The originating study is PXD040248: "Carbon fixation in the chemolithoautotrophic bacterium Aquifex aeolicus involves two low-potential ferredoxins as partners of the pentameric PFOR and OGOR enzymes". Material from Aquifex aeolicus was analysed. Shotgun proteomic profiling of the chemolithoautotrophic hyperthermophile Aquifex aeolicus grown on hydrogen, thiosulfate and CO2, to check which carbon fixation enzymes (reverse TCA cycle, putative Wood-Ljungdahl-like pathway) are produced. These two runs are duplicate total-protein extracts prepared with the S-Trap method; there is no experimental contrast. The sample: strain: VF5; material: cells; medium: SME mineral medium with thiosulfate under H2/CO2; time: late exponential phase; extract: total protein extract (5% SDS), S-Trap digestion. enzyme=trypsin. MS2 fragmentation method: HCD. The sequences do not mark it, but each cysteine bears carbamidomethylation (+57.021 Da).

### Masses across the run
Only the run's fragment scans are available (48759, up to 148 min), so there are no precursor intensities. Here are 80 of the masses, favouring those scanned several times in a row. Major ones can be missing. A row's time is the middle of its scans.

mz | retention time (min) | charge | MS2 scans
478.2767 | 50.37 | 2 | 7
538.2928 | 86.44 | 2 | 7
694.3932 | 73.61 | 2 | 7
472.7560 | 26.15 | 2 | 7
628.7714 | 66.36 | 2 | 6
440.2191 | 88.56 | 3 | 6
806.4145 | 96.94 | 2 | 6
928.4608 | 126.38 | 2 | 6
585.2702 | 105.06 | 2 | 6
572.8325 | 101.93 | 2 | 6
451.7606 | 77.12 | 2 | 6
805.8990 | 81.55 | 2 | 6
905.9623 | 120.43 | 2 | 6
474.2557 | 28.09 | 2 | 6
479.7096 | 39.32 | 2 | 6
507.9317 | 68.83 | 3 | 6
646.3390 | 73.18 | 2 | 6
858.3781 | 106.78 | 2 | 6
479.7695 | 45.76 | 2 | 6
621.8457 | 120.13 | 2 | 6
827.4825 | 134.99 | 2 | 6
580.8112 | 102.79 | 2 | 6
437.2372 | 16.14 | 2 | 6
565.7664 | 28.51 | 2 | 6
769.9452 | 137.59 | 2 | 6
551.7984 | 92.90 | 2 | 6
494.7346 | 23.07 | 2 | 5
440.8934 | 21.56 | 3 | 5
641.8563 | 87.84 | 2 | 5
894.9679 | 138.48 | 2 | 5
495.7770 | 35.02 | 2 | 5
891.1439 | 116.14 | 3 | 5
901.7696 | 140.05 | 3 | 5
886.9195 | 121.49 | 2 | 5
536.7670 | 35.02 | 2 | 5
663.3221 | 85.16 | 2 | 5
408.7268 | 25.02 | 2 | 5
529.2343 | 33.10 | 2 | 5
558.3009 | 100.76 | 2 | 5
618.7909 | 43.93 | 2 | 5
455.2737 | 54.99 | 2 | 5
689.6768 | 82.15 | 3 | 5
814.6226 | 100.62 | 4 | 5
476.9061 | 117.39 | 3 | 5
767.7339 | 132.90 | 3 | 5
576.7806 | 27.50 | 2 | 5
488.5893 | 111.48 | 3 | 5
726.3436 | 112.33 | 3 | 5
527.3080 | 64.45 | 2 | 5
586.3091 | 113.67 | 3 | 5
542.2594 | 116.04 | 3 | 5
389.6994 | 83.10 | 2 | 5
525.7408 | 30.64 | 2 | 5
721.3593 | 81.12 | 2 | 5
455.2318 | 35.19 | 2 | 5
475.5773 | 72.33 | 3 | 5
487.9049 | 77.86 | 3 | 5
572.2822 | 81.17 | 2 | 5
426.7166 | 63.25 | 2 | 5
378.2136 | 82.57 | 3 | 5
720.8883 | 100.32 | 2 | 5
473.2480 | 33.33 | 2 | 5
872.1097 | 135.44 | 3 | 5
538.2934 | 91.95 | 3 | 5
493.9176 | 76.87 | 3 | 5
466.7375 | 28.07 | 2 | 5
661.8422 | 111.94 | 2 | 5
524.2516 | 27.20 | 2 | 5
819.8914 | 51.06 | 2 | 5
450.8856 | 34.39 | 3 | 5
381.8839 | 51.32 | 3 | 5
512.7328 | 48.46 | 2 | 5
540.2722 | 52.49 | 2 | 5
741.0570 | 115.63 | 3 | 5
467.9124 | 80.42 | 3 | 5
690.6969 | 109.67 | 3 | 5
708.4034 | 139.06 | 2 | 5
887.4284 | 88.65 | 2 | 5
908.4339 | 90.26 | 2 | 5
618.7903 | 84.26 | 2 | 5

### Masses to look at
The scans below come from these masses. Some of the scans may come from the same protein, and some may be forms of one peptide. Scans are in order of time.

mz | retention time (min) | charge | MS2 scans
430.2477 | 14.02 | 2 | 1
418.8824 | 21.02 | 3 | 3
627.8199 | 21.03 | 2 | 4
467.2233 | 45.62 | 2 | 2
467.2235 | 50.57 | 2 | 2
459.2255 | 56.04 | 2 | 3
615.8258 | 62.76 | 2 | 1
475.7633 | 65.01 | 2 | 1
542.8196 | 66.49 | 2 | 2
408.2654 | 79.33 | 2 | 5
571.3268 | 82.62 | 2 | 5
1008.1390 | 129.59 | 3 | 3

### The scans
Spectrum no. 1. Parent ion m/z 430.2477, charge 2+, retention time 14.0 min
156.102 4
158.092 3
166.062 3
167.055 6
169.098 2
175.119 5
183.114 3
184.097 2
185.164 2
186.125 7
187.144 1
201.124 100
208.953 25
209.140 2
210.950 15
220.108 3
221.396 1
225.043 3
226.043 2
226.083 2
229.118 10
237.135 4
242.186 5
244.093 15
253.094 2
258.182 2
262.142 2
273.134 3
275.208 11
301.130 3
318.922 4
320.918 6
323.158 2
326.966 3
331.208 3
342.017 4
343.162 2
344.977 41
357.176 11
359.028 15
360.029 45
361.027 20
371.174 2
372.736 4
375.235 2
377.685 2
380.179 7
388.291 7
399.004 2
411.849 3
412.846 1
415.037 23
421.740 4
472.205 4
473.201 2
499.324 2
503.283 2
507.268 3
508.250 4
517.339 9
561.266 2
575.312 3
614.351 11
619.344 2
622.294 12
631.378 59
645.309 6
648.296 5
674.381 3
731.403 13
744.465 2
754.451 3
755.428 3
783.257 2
Peptide matches: {"DINEIKK": "99%"}
Source protein: 3-dehydroquinate synthase homolog (aq_1922, O67751)
Identified fragments: {"275.208": "y2", "388.291": "y3", "517.339": "y4", "631.378": "y5", "744.465": "y6", "372.736": "y6^2+", "229.118": "b2", "343.162": "b3", "472.205": "b4", "258.182": "y2-17", "499.324": "y4-18", "614.351": "y5-17", "201.124": "a2", "421.740": "precursor-17^2+", "357.176": "int. INE"}

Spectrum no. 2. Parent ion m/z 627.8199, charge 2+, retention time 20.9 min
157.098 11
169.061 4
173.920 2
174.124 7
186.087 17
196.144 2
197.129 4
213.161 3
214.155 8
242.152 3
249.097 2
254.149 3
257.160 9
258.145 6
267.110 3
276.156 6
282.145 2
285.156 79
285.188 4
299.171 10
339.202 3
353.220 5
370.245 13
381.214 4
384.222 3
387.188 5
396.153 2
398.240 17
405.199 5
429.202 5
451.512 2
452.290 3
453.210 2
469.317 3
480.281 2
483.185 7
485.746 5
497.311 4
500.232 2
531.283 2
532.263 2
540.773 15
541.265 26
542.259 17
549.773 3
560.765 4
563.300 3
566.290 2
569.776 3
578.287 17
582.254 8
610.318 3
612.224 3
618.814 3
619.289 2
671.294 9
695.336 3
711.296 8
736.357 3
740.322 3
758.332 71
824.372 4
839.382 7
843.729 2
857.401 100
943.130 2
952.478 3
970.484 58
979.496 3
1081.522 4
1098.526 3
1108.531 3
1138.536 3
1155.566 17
Peptide matches: {"VGQIVSEHEEK": "99%"}
Source protein: 3-dehydroquinate synthase homolog (aq_1922, O67751)
Identified fragments: {"276.156": "y2", "405.199": "y3", "542.259": "y4", "671.294": "y5", "758.332": "y6", "857.401": "y7", "429.202": "y7^2+", "970.484": "y8", "485.746": "y8^2+", "549.773": "y9^2+", "1155.566": "y10", "578.287": "y10^2+", "157.098": "b2", "285.156": "b3", "398.240": "b4", "497.311": "b5", "1108.531": "b10", "258.145": "y2-18", "387.188": "y3-18", "740.322": "y6-18", "952.478": "y8-18", "1081.522": "y9-17", "540.773": "y9-18^2+", "541.265": "y9-17^2+", "1138.536": "y10-17", "569.776": "y10-17^2+", "381.214": "b4-17", "480.281": "b5-17", "257.160": "a3", "370.245": "a4", "469.317": "a5", "618.814": "precursor-18^2+", "186.087": "int. GQ", "213.161": "int. IV", "214.155": "int. QI-28", "242.152": "int. QI", "249.097": "int. EH-18", "267.110": "int. EH", "299.171": "int. GQI", "396.153": "int. EHE", "453.210": "int. VSEH", "483.185": "int. SEHE"}

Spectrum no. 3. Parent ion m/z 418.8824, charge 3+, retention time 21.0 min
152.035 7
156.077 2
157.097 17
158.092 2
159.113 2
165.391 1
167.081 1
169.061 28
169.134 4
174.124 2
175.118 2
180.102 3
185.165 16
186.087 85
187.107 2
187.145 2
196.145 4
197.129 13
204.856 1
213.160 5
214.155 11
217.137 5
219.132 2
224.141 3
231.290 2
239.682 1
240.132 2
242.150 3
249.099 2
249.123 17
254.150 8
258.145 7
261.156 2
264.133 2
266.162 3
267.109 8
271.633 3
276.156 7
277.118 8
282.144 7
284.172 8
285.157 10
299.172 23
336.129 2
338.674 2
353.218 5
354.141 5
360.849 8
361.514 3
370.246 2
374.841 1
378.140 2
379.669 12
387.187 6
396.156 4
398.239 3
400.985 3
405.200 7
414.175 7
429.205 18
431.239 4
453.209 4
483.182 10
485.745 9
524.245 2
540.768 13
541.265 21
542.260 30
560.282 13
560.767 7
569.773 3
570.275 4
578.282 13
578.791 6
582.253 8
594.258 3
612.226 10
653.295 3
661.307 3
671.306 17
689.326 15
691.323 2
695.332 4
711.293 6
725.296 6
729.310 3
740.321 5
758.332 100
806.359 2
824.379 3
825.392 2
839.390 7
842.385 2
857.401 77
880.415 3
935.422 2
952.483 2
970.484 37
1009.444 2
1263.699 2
The same neutral mass as scan 2, in a different charge state and at about the same time. Recurring here: scan 2's y4, y5, y6, y7, y7^2+, y8, y8^2+ and y10^2+.
Peptide matches: {"VGQIVSEHEEK": "99%"}
Source protein: 3-dehydroquinate synthase homolog (aq_1922, O67751)
Identified fragments: {"276.156": "y2", "405.200": "y3", "542.260": "y4", "271.633": "y4^2+", "671.306": "y5", "758.332": "y6", "379.669": "y6^2+", "857.401": "y7", "429.205": "y7^2+", "970.484": "y8", "485.745": "y8^2+", "578.282": "y10^2+", "157.097": "b2", "285.157": "b3", "398.239": "b4", "258.145": "y2-18", "387.187": "y3-18", "524.245": "y4-18", "653.295": "y5-18", "740.321": "y6-18", "839.390": "y7-18", "952.483": "y8-18", "540.768": "y9-18^2+", "541.265": "y9-17^2+", "569.773": "y10-17^2+", "370.246": "a4", "158.092": "int. GQ-28", "159.113": "int. VS-28", "185.165": "int. IV-28", "186.087": "int. GQ", "187.107": "int. VS", "213.160": "int. IV", "214.155": "int. QI-28", "242.150": "int. QI", "249.099": "int. EH-18", "267.109": "int. EH", "299.172": "int. GQI", "336.129": "int. SEH-18", "354.141": "int. SEH", "453.209": "int. VSEH", "483.182": "int. SEHE", "570.275": "y10-17^2+ isotope"}

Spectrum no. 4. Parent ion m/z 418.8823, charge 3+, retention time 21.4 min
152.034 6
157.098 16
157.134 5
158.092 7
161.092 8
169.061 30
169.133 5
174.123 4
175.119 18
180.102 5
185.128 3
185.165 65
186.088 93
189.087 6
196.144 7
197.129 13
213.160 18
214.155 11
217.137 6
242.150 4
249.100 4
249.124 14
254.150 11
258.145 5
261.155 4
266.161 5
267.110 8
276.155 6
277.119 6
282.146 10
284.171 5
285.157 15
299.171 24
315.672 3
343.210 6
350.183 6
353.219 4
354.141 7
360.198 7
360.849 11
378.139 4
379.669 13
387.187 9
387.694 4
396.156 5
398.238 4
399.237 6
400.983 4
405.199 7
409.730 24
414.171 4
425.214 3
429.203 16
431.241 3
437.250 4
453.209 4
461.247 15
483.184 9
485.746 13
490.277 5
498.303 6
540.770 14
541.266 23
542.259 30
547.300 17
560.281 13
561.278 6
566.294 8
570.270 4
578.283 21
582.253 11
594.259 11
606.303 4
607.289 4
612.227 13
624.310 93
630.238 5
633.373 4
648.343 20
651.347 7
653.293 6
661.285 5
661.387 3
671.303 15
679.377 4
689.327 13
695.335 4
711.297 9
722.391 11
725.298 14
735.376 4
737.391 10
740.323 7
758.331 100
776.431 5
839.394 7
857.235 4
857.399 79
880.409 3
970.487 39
Same neutral mass as scan 2, at another charge and at about the same time. The peaks in common include scan 2's y4, y5, y6, y7, y7^2+, y8, y8^2+ and y10^2+.
Peptide matches: {"VGQIVSEHEEK": "99%"}
Source protein: 3-dehydroquinate synthase homolog (aq_1922, O67751)
Identified fragments: {"276.155": "y2", "405.199": "y3", "542.259": "y4", "671.303": "y5", "758.331": "y6", "379.669": "y6^2+", "857.399": "y7", "429.203": "y7^2+", "970.487": "y8", "485.746": "y8^2+", "578.283": "y10^2+", "157.098": "b2", "285.157": "b3", "398.238": "b4", "258.145": "y2-18", "387.187": "y3-18", "653.293": "y5-18", "740.323": "y6-18", "839.394": "y7-18", "540.770": "y9-18^2+", "541.266": "y9-17^2+", "299.171": "int. GQI", "354.141": "int. SEH", "453.209": "int. VSEH", "483.184": "int. SEHE"}

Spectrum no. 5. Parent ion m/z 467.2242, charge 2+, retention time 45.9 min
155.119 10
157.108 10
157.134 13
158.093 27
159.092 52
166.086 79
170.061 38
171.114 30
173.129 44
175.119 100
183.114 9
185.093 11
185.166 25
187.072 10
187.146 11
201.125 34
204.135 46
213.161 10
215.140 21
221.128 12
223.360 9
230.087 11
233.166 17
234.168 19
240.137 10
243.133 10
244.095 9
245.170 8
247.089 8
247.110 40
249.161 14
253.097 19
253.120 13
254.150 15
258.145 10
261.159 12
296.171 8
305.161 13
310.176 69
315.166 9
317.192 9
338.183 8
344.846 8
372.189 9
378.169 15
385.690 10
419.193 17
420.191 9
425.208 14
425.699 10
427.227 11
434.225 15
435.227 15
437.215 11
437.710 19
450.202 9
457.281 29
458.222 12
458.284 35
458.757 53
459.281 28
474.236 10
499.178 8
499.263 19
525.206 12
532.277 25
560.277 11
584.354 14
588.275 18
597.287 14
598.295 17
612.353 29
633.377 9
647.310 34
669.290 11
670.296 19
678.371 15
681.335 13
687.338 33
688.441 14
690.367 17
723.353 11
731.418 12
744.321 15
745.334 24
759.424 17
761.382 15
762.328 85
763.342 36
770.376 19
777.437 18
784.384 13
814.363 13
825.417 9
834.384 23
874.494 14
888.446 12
Peptide matches: {"VM(+15.99)VYDYK": "90%"}
Source protein: 3-dehydroquinate synthase homolog (aq_1922, O67751)
Identified fragments: {"310.176": "y2", "425.208": "y3", "588.275": "y4", "687.338": "y5", "834.384": "y6", "247.110": "b2", "670.296": "y5-17", "770.376": "y6-64", "183.114": "b2-64", "560.277": "b5-64", "435.227": "precursor-64^2+", "458.222": "precursor-18^2+"}
Another precursor seems to contribute: RVENLFR (2+), giving y1 175.119, b4 499.263, b5 612.353, b6 759.424, y6 777.437

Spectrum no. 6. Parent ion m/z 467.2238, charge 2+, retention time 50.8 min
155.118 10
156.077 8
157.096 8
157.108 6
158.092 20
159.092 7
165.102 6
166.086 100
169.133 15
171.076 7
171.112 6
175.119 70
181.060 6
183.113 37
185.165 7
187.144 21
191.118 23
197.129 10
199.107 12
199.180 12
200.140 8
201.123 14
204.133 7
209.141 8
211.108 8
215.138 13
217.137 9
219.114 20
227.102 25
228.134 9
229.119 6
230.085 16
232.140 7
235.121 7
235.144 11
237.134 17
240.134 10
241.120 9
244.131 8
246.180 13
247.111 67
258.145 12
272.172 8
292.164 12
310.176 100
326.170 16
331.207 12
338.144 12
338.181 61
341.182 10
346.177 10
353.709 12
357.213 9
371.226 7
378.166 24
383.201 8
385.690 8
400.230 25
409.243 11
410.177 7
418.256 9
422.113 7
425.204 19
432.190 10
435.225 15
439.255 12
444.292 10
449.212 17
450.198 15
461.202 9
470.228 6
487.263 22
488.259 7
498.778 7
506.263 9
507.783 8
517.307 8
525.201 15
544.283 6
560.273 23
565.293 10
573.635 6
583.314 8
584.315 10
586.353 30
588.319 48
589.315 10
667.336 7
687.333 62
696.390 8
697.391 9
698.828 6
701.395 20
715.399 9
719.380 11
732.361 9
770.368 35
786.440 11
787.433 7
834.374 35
The same precursor as scan 5, but 5 min later. Recurring here: that scan's b2, y2, y3, y5 and y6.
Peptide matches: {"VM(+15.99)VYDYK": "99%"}
Source protein: 3-dehydroquinate synthase homolog (aq_1922, O67751)
Identified fragments: {"310.176": "y2", "425.204": "y3", "687.333": "y5", "834.374": "y6", "247.111": "b2", "346.177": "b3", "292.164": "y2-18", "770.368": "y6-64", "183.113": "b2-64", "560.273": "b5-64", "219.114": "a2", "435.225": "precursor-64^2+"}

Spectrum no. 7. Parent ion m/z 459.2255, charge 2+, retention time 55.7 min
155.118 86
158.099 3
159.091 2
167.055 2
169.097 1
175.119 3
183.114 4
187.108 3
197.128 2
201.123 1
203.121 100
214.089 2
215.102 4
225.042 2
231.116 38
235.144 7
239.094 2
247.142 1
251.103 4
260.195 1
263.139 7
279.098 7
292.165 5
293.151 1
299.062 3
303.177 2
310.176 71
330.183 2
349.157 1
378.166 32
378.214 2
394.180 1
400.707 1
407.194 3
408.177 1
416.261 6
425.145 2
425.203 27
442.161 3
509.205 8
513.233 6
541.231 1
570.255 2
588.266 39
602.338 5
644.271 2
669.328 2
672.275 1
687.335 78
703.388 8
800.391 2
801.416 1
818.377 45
Against scan 6, the neutral mass is about 16.00 Da lighter. Shared peaks include scan 6's y2, y3 and y5. Shifted by that mass: scan 6's b2 to 231.116, b3 to 330.183, y6 to 818.377.
Peptide matches: {"VMVYDYK": "99%"}
Source protein: 3-dehydroquinate synthase homolog (aq_1922, O67751)
Identified fragments: {"310.176": "y2", "425.203": "y3", "588.266": "y4", "687.335": "y5", "818.377": "y6", "231.116": "b2", "330.183": "b3", "292.165": "y2-18", "293.151": "y2-17", "407.194": "y3-18", "408.177": "y3-17", "570.255": "y4-18", "669.328": "y5-18", "203.121": "a2", "235.144": "int. VY-28", "251.103": "int. YD-28", "263.139": "int. VY", "279.098": "int. YD", "378.166": "int. VYD", "394.180": "int. MVY", "442.161": "int. YDY", "509.205": "int. MVYD", "541.231": "int. VYDY"}

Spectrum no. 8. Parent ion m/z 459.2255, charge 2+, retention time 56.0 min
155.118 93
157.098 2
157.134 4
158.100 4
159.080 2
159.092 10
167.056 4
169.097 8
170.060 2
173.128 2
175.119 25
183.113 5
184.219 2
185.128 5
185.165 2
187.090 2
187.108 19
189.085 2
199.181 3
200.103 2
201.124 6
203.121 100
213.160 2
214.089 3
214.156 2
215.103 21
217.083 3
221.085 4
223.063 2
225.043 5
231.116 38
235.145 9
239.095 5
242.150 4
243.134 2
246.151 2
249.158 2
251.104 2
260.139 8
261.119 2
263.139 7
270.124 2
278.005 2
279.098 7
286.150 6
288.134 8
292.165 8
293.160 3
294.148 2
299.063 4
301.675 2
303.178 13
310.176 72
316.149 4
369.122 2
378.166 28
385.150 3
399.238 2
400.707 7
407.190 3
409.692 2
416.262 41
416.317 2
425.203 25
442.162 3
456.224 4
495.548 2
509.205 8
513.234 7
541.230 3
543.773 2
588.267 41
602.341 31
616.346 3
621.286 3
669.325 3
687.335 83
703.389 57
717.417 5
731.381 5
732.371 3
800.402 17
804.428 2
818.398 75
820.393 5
Same precursor as scan 7 and at about the same time. The peaks in common include scan 7's b2, y2, y3, y4 and y5.
Peptide matches: {"VMVYDYK": "99%"}
Source protein: 3-dehydroquinate synthase homolog (aq_1922, O67751)
Identified fragments: {"310.176": "y2", "425.203": "y3", "588.267": "y4", "687.335": "y5", "409.692": "y6^2+", "231.116": "b2", "292.165": "y2-18", "407.190": "y3-18", "669.325": "y5-18", "203.121": "a2", "378.166": "int. VYD", "442.162": "int. YDY", "509.205": "int. MVYD", "541.230": "int. VYDY"}
Another precursor seems to contribute: VDTWIQR (2+), giving y1 175.119, b2 215.103, y2 303.178, b3 316.149, y3 416.262, y4 602.341, y5 703.389

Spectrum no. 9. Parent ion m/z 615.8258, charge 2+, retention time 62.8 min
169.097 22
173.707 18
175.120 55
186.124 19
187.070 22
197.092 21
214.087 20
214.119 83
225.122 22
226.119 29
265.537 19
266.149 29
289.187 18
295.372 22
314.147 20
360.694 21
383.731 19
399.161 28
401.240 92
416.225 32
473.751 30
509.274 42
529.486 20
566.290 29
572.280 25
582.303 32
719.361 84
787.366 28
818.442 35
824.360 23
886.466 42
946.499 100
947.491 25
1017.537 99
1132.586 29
Peptide matches: {"VNAGAVHMYIR": "99%"}
Source protein: 3-dehydroquinate synthase homolog (aq_1922, O67751)
Identified fragments: {"175.120": "y1", "582.303": "y4", "719.361": "y5", "818.442": "y6", "946.499": "y8", "473.751": "y8^2+", "1017.537": "y9", "509.274": "y9^2+", "566.290": "y10^2+", "214.119": "b2", "197.092": "b2-17", "186.124": "a2", "314.147": "int. NAGA"}

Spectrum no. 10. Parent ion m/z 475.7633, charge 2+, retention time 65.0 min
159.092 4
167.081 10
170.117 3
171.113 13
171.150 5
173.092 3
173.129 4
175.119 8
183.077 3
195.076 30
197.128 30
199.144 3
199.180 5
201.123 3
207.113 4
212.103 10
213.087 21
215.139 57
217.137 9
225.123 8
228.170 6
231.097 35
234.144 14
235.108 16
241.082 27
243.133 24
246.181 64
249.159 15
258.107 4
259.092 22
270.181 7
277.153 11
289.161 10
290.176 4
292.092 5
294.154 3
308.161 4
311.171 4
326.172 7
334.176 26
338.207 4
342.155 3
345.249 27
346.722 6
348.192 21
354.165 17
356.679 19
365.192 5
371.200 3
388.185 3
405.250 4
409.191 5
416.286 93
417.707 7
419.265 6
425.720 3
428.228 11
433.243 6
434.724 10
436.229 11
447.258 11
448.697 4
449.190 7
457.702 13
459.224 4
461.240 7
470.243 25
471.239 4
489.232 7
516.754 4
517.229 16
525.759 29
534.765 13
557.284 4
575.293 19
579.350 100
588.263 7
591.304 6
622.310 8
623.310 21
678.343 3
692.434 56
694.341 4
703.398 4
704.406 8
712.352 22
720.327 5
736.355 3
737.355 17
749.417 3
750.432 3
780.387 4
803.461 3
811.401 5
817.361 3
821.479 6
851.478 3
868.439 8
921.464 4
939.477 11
Peptide matches: {"EELYAVVK": "99%"}
Source protein: 3-dehydroquinate synthase homolog (aq_1922, O67751)
Identified fragments: {"246.181": "y2", "345.249": "y3", "416.286": "y4", "579.350": "y5", "290.176": "y5^2+", "692.434": "y6", "346.722": "y6^2+", "821.479": "y7", "259.092": "b2", "228.170": "y2-18", "338.207": "y6-17^2+", "803.461": "y7-18", "241.082": "b2-18", "354.165": "b3-18", "517.229": "b4-18", "588.263": "b5-18", "231.097": "a2", "270.181": "int. AVV", "334.176": "int. YAV", "348.192": "int. LYA", "433.243": "int. YAVV", "447.258": "int. LYAV"}

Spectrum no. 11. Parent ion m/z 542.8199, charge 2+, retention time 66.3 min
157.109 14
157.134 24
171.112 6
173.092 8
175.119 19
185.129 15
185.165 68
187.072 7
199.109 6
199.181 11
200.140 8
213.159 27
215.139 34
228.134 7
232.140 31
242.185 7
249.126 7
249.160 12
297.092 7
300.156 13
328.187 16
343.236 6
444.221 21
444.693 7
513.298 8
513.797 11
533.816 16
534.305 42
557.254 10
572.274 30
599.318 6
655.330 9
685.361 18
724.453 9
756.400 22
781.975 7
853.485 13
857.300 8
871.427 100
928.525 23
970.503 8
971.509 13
Peptide matches: {"RPMLLIEGR": "99%"}
Source protein: 3-dehydroquinate synthase homolog (aq_1922, O67751)
Identified fragments: {"175.119": "y1", "232.140": "y2", "928.525": "y8", "724.453": "b6", "157.109": "y1-18", "533.816": "precursor-18^2+", "534.305": "precursor-17^2+", "300.156": "int. IEG"}

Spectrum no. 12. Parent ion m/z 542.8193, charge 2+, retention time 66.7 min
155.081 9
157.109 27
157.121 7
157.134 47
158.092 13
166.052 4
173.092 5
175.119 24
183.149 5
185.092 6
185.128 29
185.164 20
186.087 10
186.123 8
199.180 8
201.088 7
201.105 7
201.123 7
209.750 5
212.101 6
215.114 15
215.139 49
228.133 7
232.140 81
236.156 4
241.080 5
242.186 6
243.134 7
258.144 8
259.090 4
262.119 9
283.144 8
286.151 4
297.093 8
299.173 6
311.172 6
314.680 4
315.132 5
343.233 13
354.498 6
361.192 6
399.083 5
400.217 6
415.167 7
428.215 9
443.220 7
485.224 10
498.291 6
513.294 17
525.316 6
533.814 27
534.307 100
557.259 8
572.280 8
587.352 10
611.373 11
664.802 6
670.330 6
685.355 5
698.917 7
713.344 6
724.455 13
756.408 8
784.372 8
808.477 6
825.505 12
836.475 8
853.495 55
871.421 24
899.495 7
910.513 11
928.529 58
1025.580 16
The same precursor as scan 11 and at about the same time. The peaks in common include that scan's b6, y1, y2 and y8.
Peptide matches: {"RPMLLIEGR": "99%"}
Source protein: 3-dehydroquinate synthase homolog (aq_1922, O67751)
Identified fragments: {"175.119": "y1", "232.140": "y2", "587.352": "y5", "928.529": "y8", "498.291": "b4", "611.373": "b5", "724.455": "b6", "853.495": "b7", "910.513": "b8", "157.109": "y1-18", "158.092": "y1-17", "215.114": "y2-17", "836.475": "b7-17", "825.505": "a7", "533.814": "precursor-18^2+", "534.307": "precursor-17^2+", "215.139": "int. IE-28", "243.134": "int. IE"}

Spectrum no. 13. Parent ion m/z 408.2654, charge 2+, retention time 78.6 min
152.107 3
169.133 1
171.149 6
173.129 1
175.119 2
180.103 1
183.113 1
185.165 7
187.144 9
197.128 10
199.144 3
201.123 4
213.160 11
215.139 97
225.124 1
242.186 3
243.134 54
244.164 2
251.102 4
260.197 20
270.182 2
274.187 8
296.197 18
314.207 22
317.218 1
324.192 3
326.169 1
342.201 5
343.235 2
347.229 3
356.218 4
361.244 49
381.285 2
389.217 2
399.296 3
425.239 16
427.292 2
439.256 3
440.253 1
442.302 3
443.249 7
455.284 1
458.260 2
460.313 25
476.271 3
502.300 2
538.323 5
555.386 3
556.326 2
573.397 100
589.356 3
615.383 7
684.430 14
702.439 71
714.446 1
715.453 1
Peptide matches: {"LELVTIK": "99%"}
Source protein: 3-dehydroquinate synthase homolog (aq_1922, O67751)
Identified fragments: {"260.197": "y2", "361.244": "y3", "460.313": "y4", "573.397": "y5", "702.439": "y6", "243.134": "b2", "356.218": "b3", "455.284": "b4", "242.186": "y2-18", "343.235": "y3-18", "442.302": "y4-18", "555.386": "y5-18", "684.430": "y6-18", "225.124": "b2-18", "538.323": "b5-18", "215.139": "a2", "427.292": "a4", "173.129": "int. VT-28", "183.113": "int. VT-18", "185.165": "int. LV-28", "201.123": "int. VT", "213.160": "int. LV", "296.197": "int. LVT-18", "314.207": "int. LVT", "324.192": "int. ELV-18", "342.201": "int. ELV", "443.249": "int. ELVT"}
Another precursor seems to contribute: VVLLDVR (2+), giving y1 175.119, b2 199.144, y2 274.187, y3 389.217, y4 502.300, y5 615.383, y6 714.446

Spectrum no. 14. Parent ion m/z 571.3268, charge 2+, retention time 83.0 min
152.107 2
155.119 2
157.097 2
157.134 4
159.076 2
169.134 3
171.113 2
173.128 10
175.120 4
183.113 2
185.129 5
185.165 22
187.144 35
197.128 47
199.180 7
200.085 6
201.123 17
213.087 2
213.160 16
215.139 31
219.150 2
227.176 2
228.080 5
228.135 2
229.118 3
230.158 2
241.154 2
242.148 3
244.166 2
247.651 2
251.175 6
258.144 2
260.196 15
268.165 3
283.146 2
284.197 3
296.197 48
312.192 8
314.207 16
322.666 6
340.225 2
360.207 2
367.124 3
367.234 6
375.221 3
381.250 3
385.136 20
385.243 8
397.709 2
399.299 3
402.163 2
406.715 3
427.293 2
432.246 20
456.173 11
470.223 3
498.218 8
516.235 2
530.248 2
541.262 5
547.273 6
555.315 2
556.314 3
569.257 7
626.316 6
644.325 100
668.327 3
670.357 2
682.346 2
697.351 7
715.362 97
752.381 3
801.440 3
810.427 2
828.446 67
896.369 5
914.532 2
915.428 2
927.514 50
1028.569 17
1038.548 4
Peptide matches: {"ITVIAPDGDLK": "99%"}
Source protein: 3-dehydroquinate synthase homolog (aq_1922, O67751)
Identified fragments: {"260.196": "y2", "375.221": "y3", "432.246": "y4", "547.273": "y5", "644.325": "y6", "322.666": "y6^2+", "715.362": "y7", "828.446": "y8", "927.514": "y9", "1028.569": "y10", "215.139": "b2", "314.207": "b3", "427.293": "b4", "530.248": "y5-17", "626.316": "y6-18", "697.351": "y7-18", "810.427": "y8-18", "197.128": "b2-18", "296.197": "b3-18", "187.144": "a2", "399.299": "a4", "157.134": "int. IA-28", "173.128": "int. TV-28", "183.113": "int. TV-18", "185.129": "int. IA", "185.165": "int. VI-28", "201.123": "int. TV", "213.087": "int. PD", "213.160": "int. VI", "229.118": "int. DL", "284.197": "int. VIA", "381.250": "int. VIAP", "385.136": "int. PDGD", "385.243": "int. TVIA", "498.218": "int. PDGDL"}

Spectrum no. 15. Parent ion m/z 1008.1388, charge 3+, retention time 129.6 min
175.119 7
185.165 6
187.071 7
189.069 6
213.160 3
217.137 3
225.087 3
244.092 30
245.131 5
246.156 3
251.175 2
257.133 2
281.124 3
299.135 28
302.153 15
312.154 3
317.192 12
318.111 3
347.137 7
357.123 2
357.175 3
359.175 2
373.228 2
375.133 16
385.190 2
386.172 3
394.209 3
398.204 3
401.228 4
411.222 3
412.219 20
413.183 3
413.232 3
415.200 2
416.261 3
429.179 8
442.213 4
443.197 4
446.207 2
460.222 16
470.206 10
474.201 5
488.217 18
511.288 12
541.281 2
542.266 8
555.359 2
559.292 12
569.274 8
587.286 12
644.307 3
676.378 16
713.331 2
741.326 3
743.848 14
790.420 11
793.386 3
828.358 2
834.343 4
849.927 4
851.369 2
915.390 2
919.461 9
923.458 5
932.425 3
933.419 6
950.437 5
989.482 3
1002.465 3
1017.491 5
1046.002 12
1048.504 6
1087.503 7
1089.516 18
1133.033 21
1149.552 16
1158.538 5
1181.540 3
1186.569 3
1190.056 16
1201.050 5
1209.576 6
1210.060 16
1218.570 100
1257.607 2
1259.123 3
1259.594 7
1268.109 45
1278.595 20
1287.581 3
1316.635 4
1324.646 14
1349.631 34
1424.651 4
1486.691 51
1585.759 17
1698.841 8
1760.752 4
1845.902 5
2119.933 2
Peptide matches: {"GEGMLVGNSSGGMFLVHAETEENPYVAAR": "99%"}
Source protein: 3-dehydroquinate synthase homolog (aq_1922, O67751)
Identified fragments: {"175.119": "y1", "246.156": "y2", "317.192": "y3", "416.261": "y4", "676.378": "y6", "790.420": "y7", "919.461": "y8", "1048.504": "y9", "1149.552": "y10", "1278.595": "y11", "1349.631": "y12", "1486.691": "y13", "743.848": "y13^2+", "1585.759": "y14", "793.386": "y14^2+", "1698.841": "y15", "849.927": "y15^2+", "1845.902": "y16", "923.458": "y16^2+", "1017.491": "y18^2+", "1046.002": "y19^2+", "1089.516": "y20^2+", "1133.033": "y21^2+", "1190.056": "y22^2+", "1218.570": "y23^2+", "1268.109": "y24^2+", "1324.646": "y25^2+", "187.071": "b2", "244.092": "b3", "375.133": "b4", "488.217": "b5", "587.286": "b6", "644.307": "b7", "1424.651": "b28^2+", "1181.540": "y22-17^2+", "1210.060": "y23-17^2+", "1259.594": "y24-17^2+", "357.123": "b4-18", "470.206": "b5-18", "569.274": "b6-18", "741.326": "b8-17", "828.358": "b9-17", "915.390": "b10-17", "347.137": "a4", "460.222": "a5", "559.292": "a6", "1002.465": "precursor-17^3+", "185.165": "int. LV-28", "189.069": "int. GM", "213.160": "int. LV", "217.137": "int. ML-28", "245.131": "int. ML", "302.153": "int. GML", "318.111": "int. EGM"}

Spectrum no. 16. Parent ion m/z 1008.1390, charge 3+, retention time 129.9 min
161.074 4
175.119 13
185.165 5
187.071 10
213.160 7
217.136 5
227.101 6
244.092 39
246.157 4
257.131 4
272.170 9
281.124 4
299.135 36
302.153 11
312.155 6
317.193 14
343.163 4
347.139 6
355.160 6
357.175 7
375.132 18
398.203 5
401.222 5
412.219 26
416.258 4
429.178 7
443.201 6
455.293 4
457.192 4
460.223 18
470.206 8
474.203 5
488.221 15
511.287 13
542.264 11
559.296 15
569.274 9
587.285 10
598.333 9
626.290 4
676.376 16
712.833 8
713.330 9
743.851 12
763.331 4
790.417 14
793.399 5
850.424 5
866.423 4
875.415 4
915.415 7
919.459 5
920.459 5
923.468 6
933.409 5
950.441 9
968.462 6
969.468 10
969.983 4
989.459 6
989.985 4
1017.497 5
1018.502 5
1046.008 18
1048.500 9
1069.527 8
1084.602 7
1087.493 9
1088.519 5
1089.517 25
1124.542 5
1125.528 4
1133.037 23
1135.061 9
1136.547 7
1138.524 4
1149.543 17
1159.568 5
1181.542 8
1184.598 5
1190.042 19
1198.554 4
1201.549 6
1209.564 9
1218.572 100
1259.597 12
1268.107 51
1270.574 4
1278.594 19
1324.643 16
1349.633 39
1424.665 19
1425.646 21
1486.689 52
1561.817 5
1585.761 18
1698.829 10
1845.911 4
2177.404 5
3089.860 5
Same precursor as scan 15 and at about the same time. Shared peaks include that scan's y18^2+, y19^2+, y20^2+, y21^2+, y22^2+, y23^2+, y24^2+ and y25^2+.
Peptide matches: {"GEGMLVGNSSGGMFLVHAETEENPYVAAR": "99%"}
Source protein: 3-dehydroquinate synthase homolog (aq_1922, O67751)
Identified fragments: {"175.119": "y1", "246.157": "y2", "317.193": "y3", "416.258": "y4", "676.376": "y6", "790.417": "y7", "919.459": "y8", "1048.500": "y9", "1149.543": "y10", "1278.594": "y11", "1349.633": "y12", "1486.689": "y13", "743.851": "y13^2+", "1585.761": "y14", "793.399": "y14^2+", "1698.829": "y15", "1845.911": "y16", "923.468": "y16^2+", "1017.497": "y18^2+", "1046.008": "y19^2+", "1089.517": "y20^2+", "1133.037": "y21^2+", "1190.042": "y22^2+", "1218.572": "y23^2+", "1268.107": "y24^2+", "1324.643": "y25^2+", "187.071": "b2", "244.092": "b3", "375.132": "b4", "488.221": "b5", "587.285": "b6", "1424.665": "b28^2+", "1124.542": "y21-17^2+", "1181.542": "y22-17^2+", "1209.564": "y23-18^2+", "1259.597": "y24-17^2+", "470.206": "b5-18", "569.274": "b6-18", "626.290": "b7-18", "347.139": "a4", "460.223": "a5", "185.165": "int. LV-28", "213.160": "int. LV", "302.153": "int. GML", "401.222": "int. GMLV", "920.459": "y8 isotope"}

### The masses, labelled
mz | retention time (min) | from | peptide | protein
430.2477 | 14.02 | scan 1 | DINEIKK | aq_1922
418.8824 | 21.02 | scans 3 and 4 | VGQIVSEHEEK | aq_1922
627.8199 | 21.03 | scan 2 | VGQIVSEHEEK | aq_1922
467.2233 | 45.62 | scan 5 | VM(+15.99)VYDYK | aq_1922
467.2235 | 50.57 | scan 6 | VM(+15.99)VYDYK | aq_1922
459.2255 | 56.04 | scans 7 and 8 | VMVYDYK | aq_1922
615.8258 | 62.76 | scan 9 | VNAGAVHMYIR | aq_1922
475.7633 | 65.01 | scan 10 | EELYAVVK | aq_1922
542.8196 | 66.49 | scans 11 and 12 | RPMLLIEGR | aq_1922
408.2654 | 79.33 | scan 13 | LELVTIK | aq_1922
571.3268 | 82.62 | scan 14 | ITVIAPDGDLK | aq_1922
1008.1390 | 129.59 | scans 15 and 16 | GEGMLVGNSSGGMFLVHAETEENPYVAAR | aq_1922

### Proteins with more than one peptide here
- Scans 1, 2, 3, 4, 5, 6, 7, 8, 9, 10, 11, 12, 13, 14, 15 and 16: 9 peptides of 3-dehydroquinate synthase homolog (aq_1922, O67751). These scans cover residues 44-54, 102-109, 134-158, 182-210, 214-224, 242-248 and 264-272 of its 331 residues.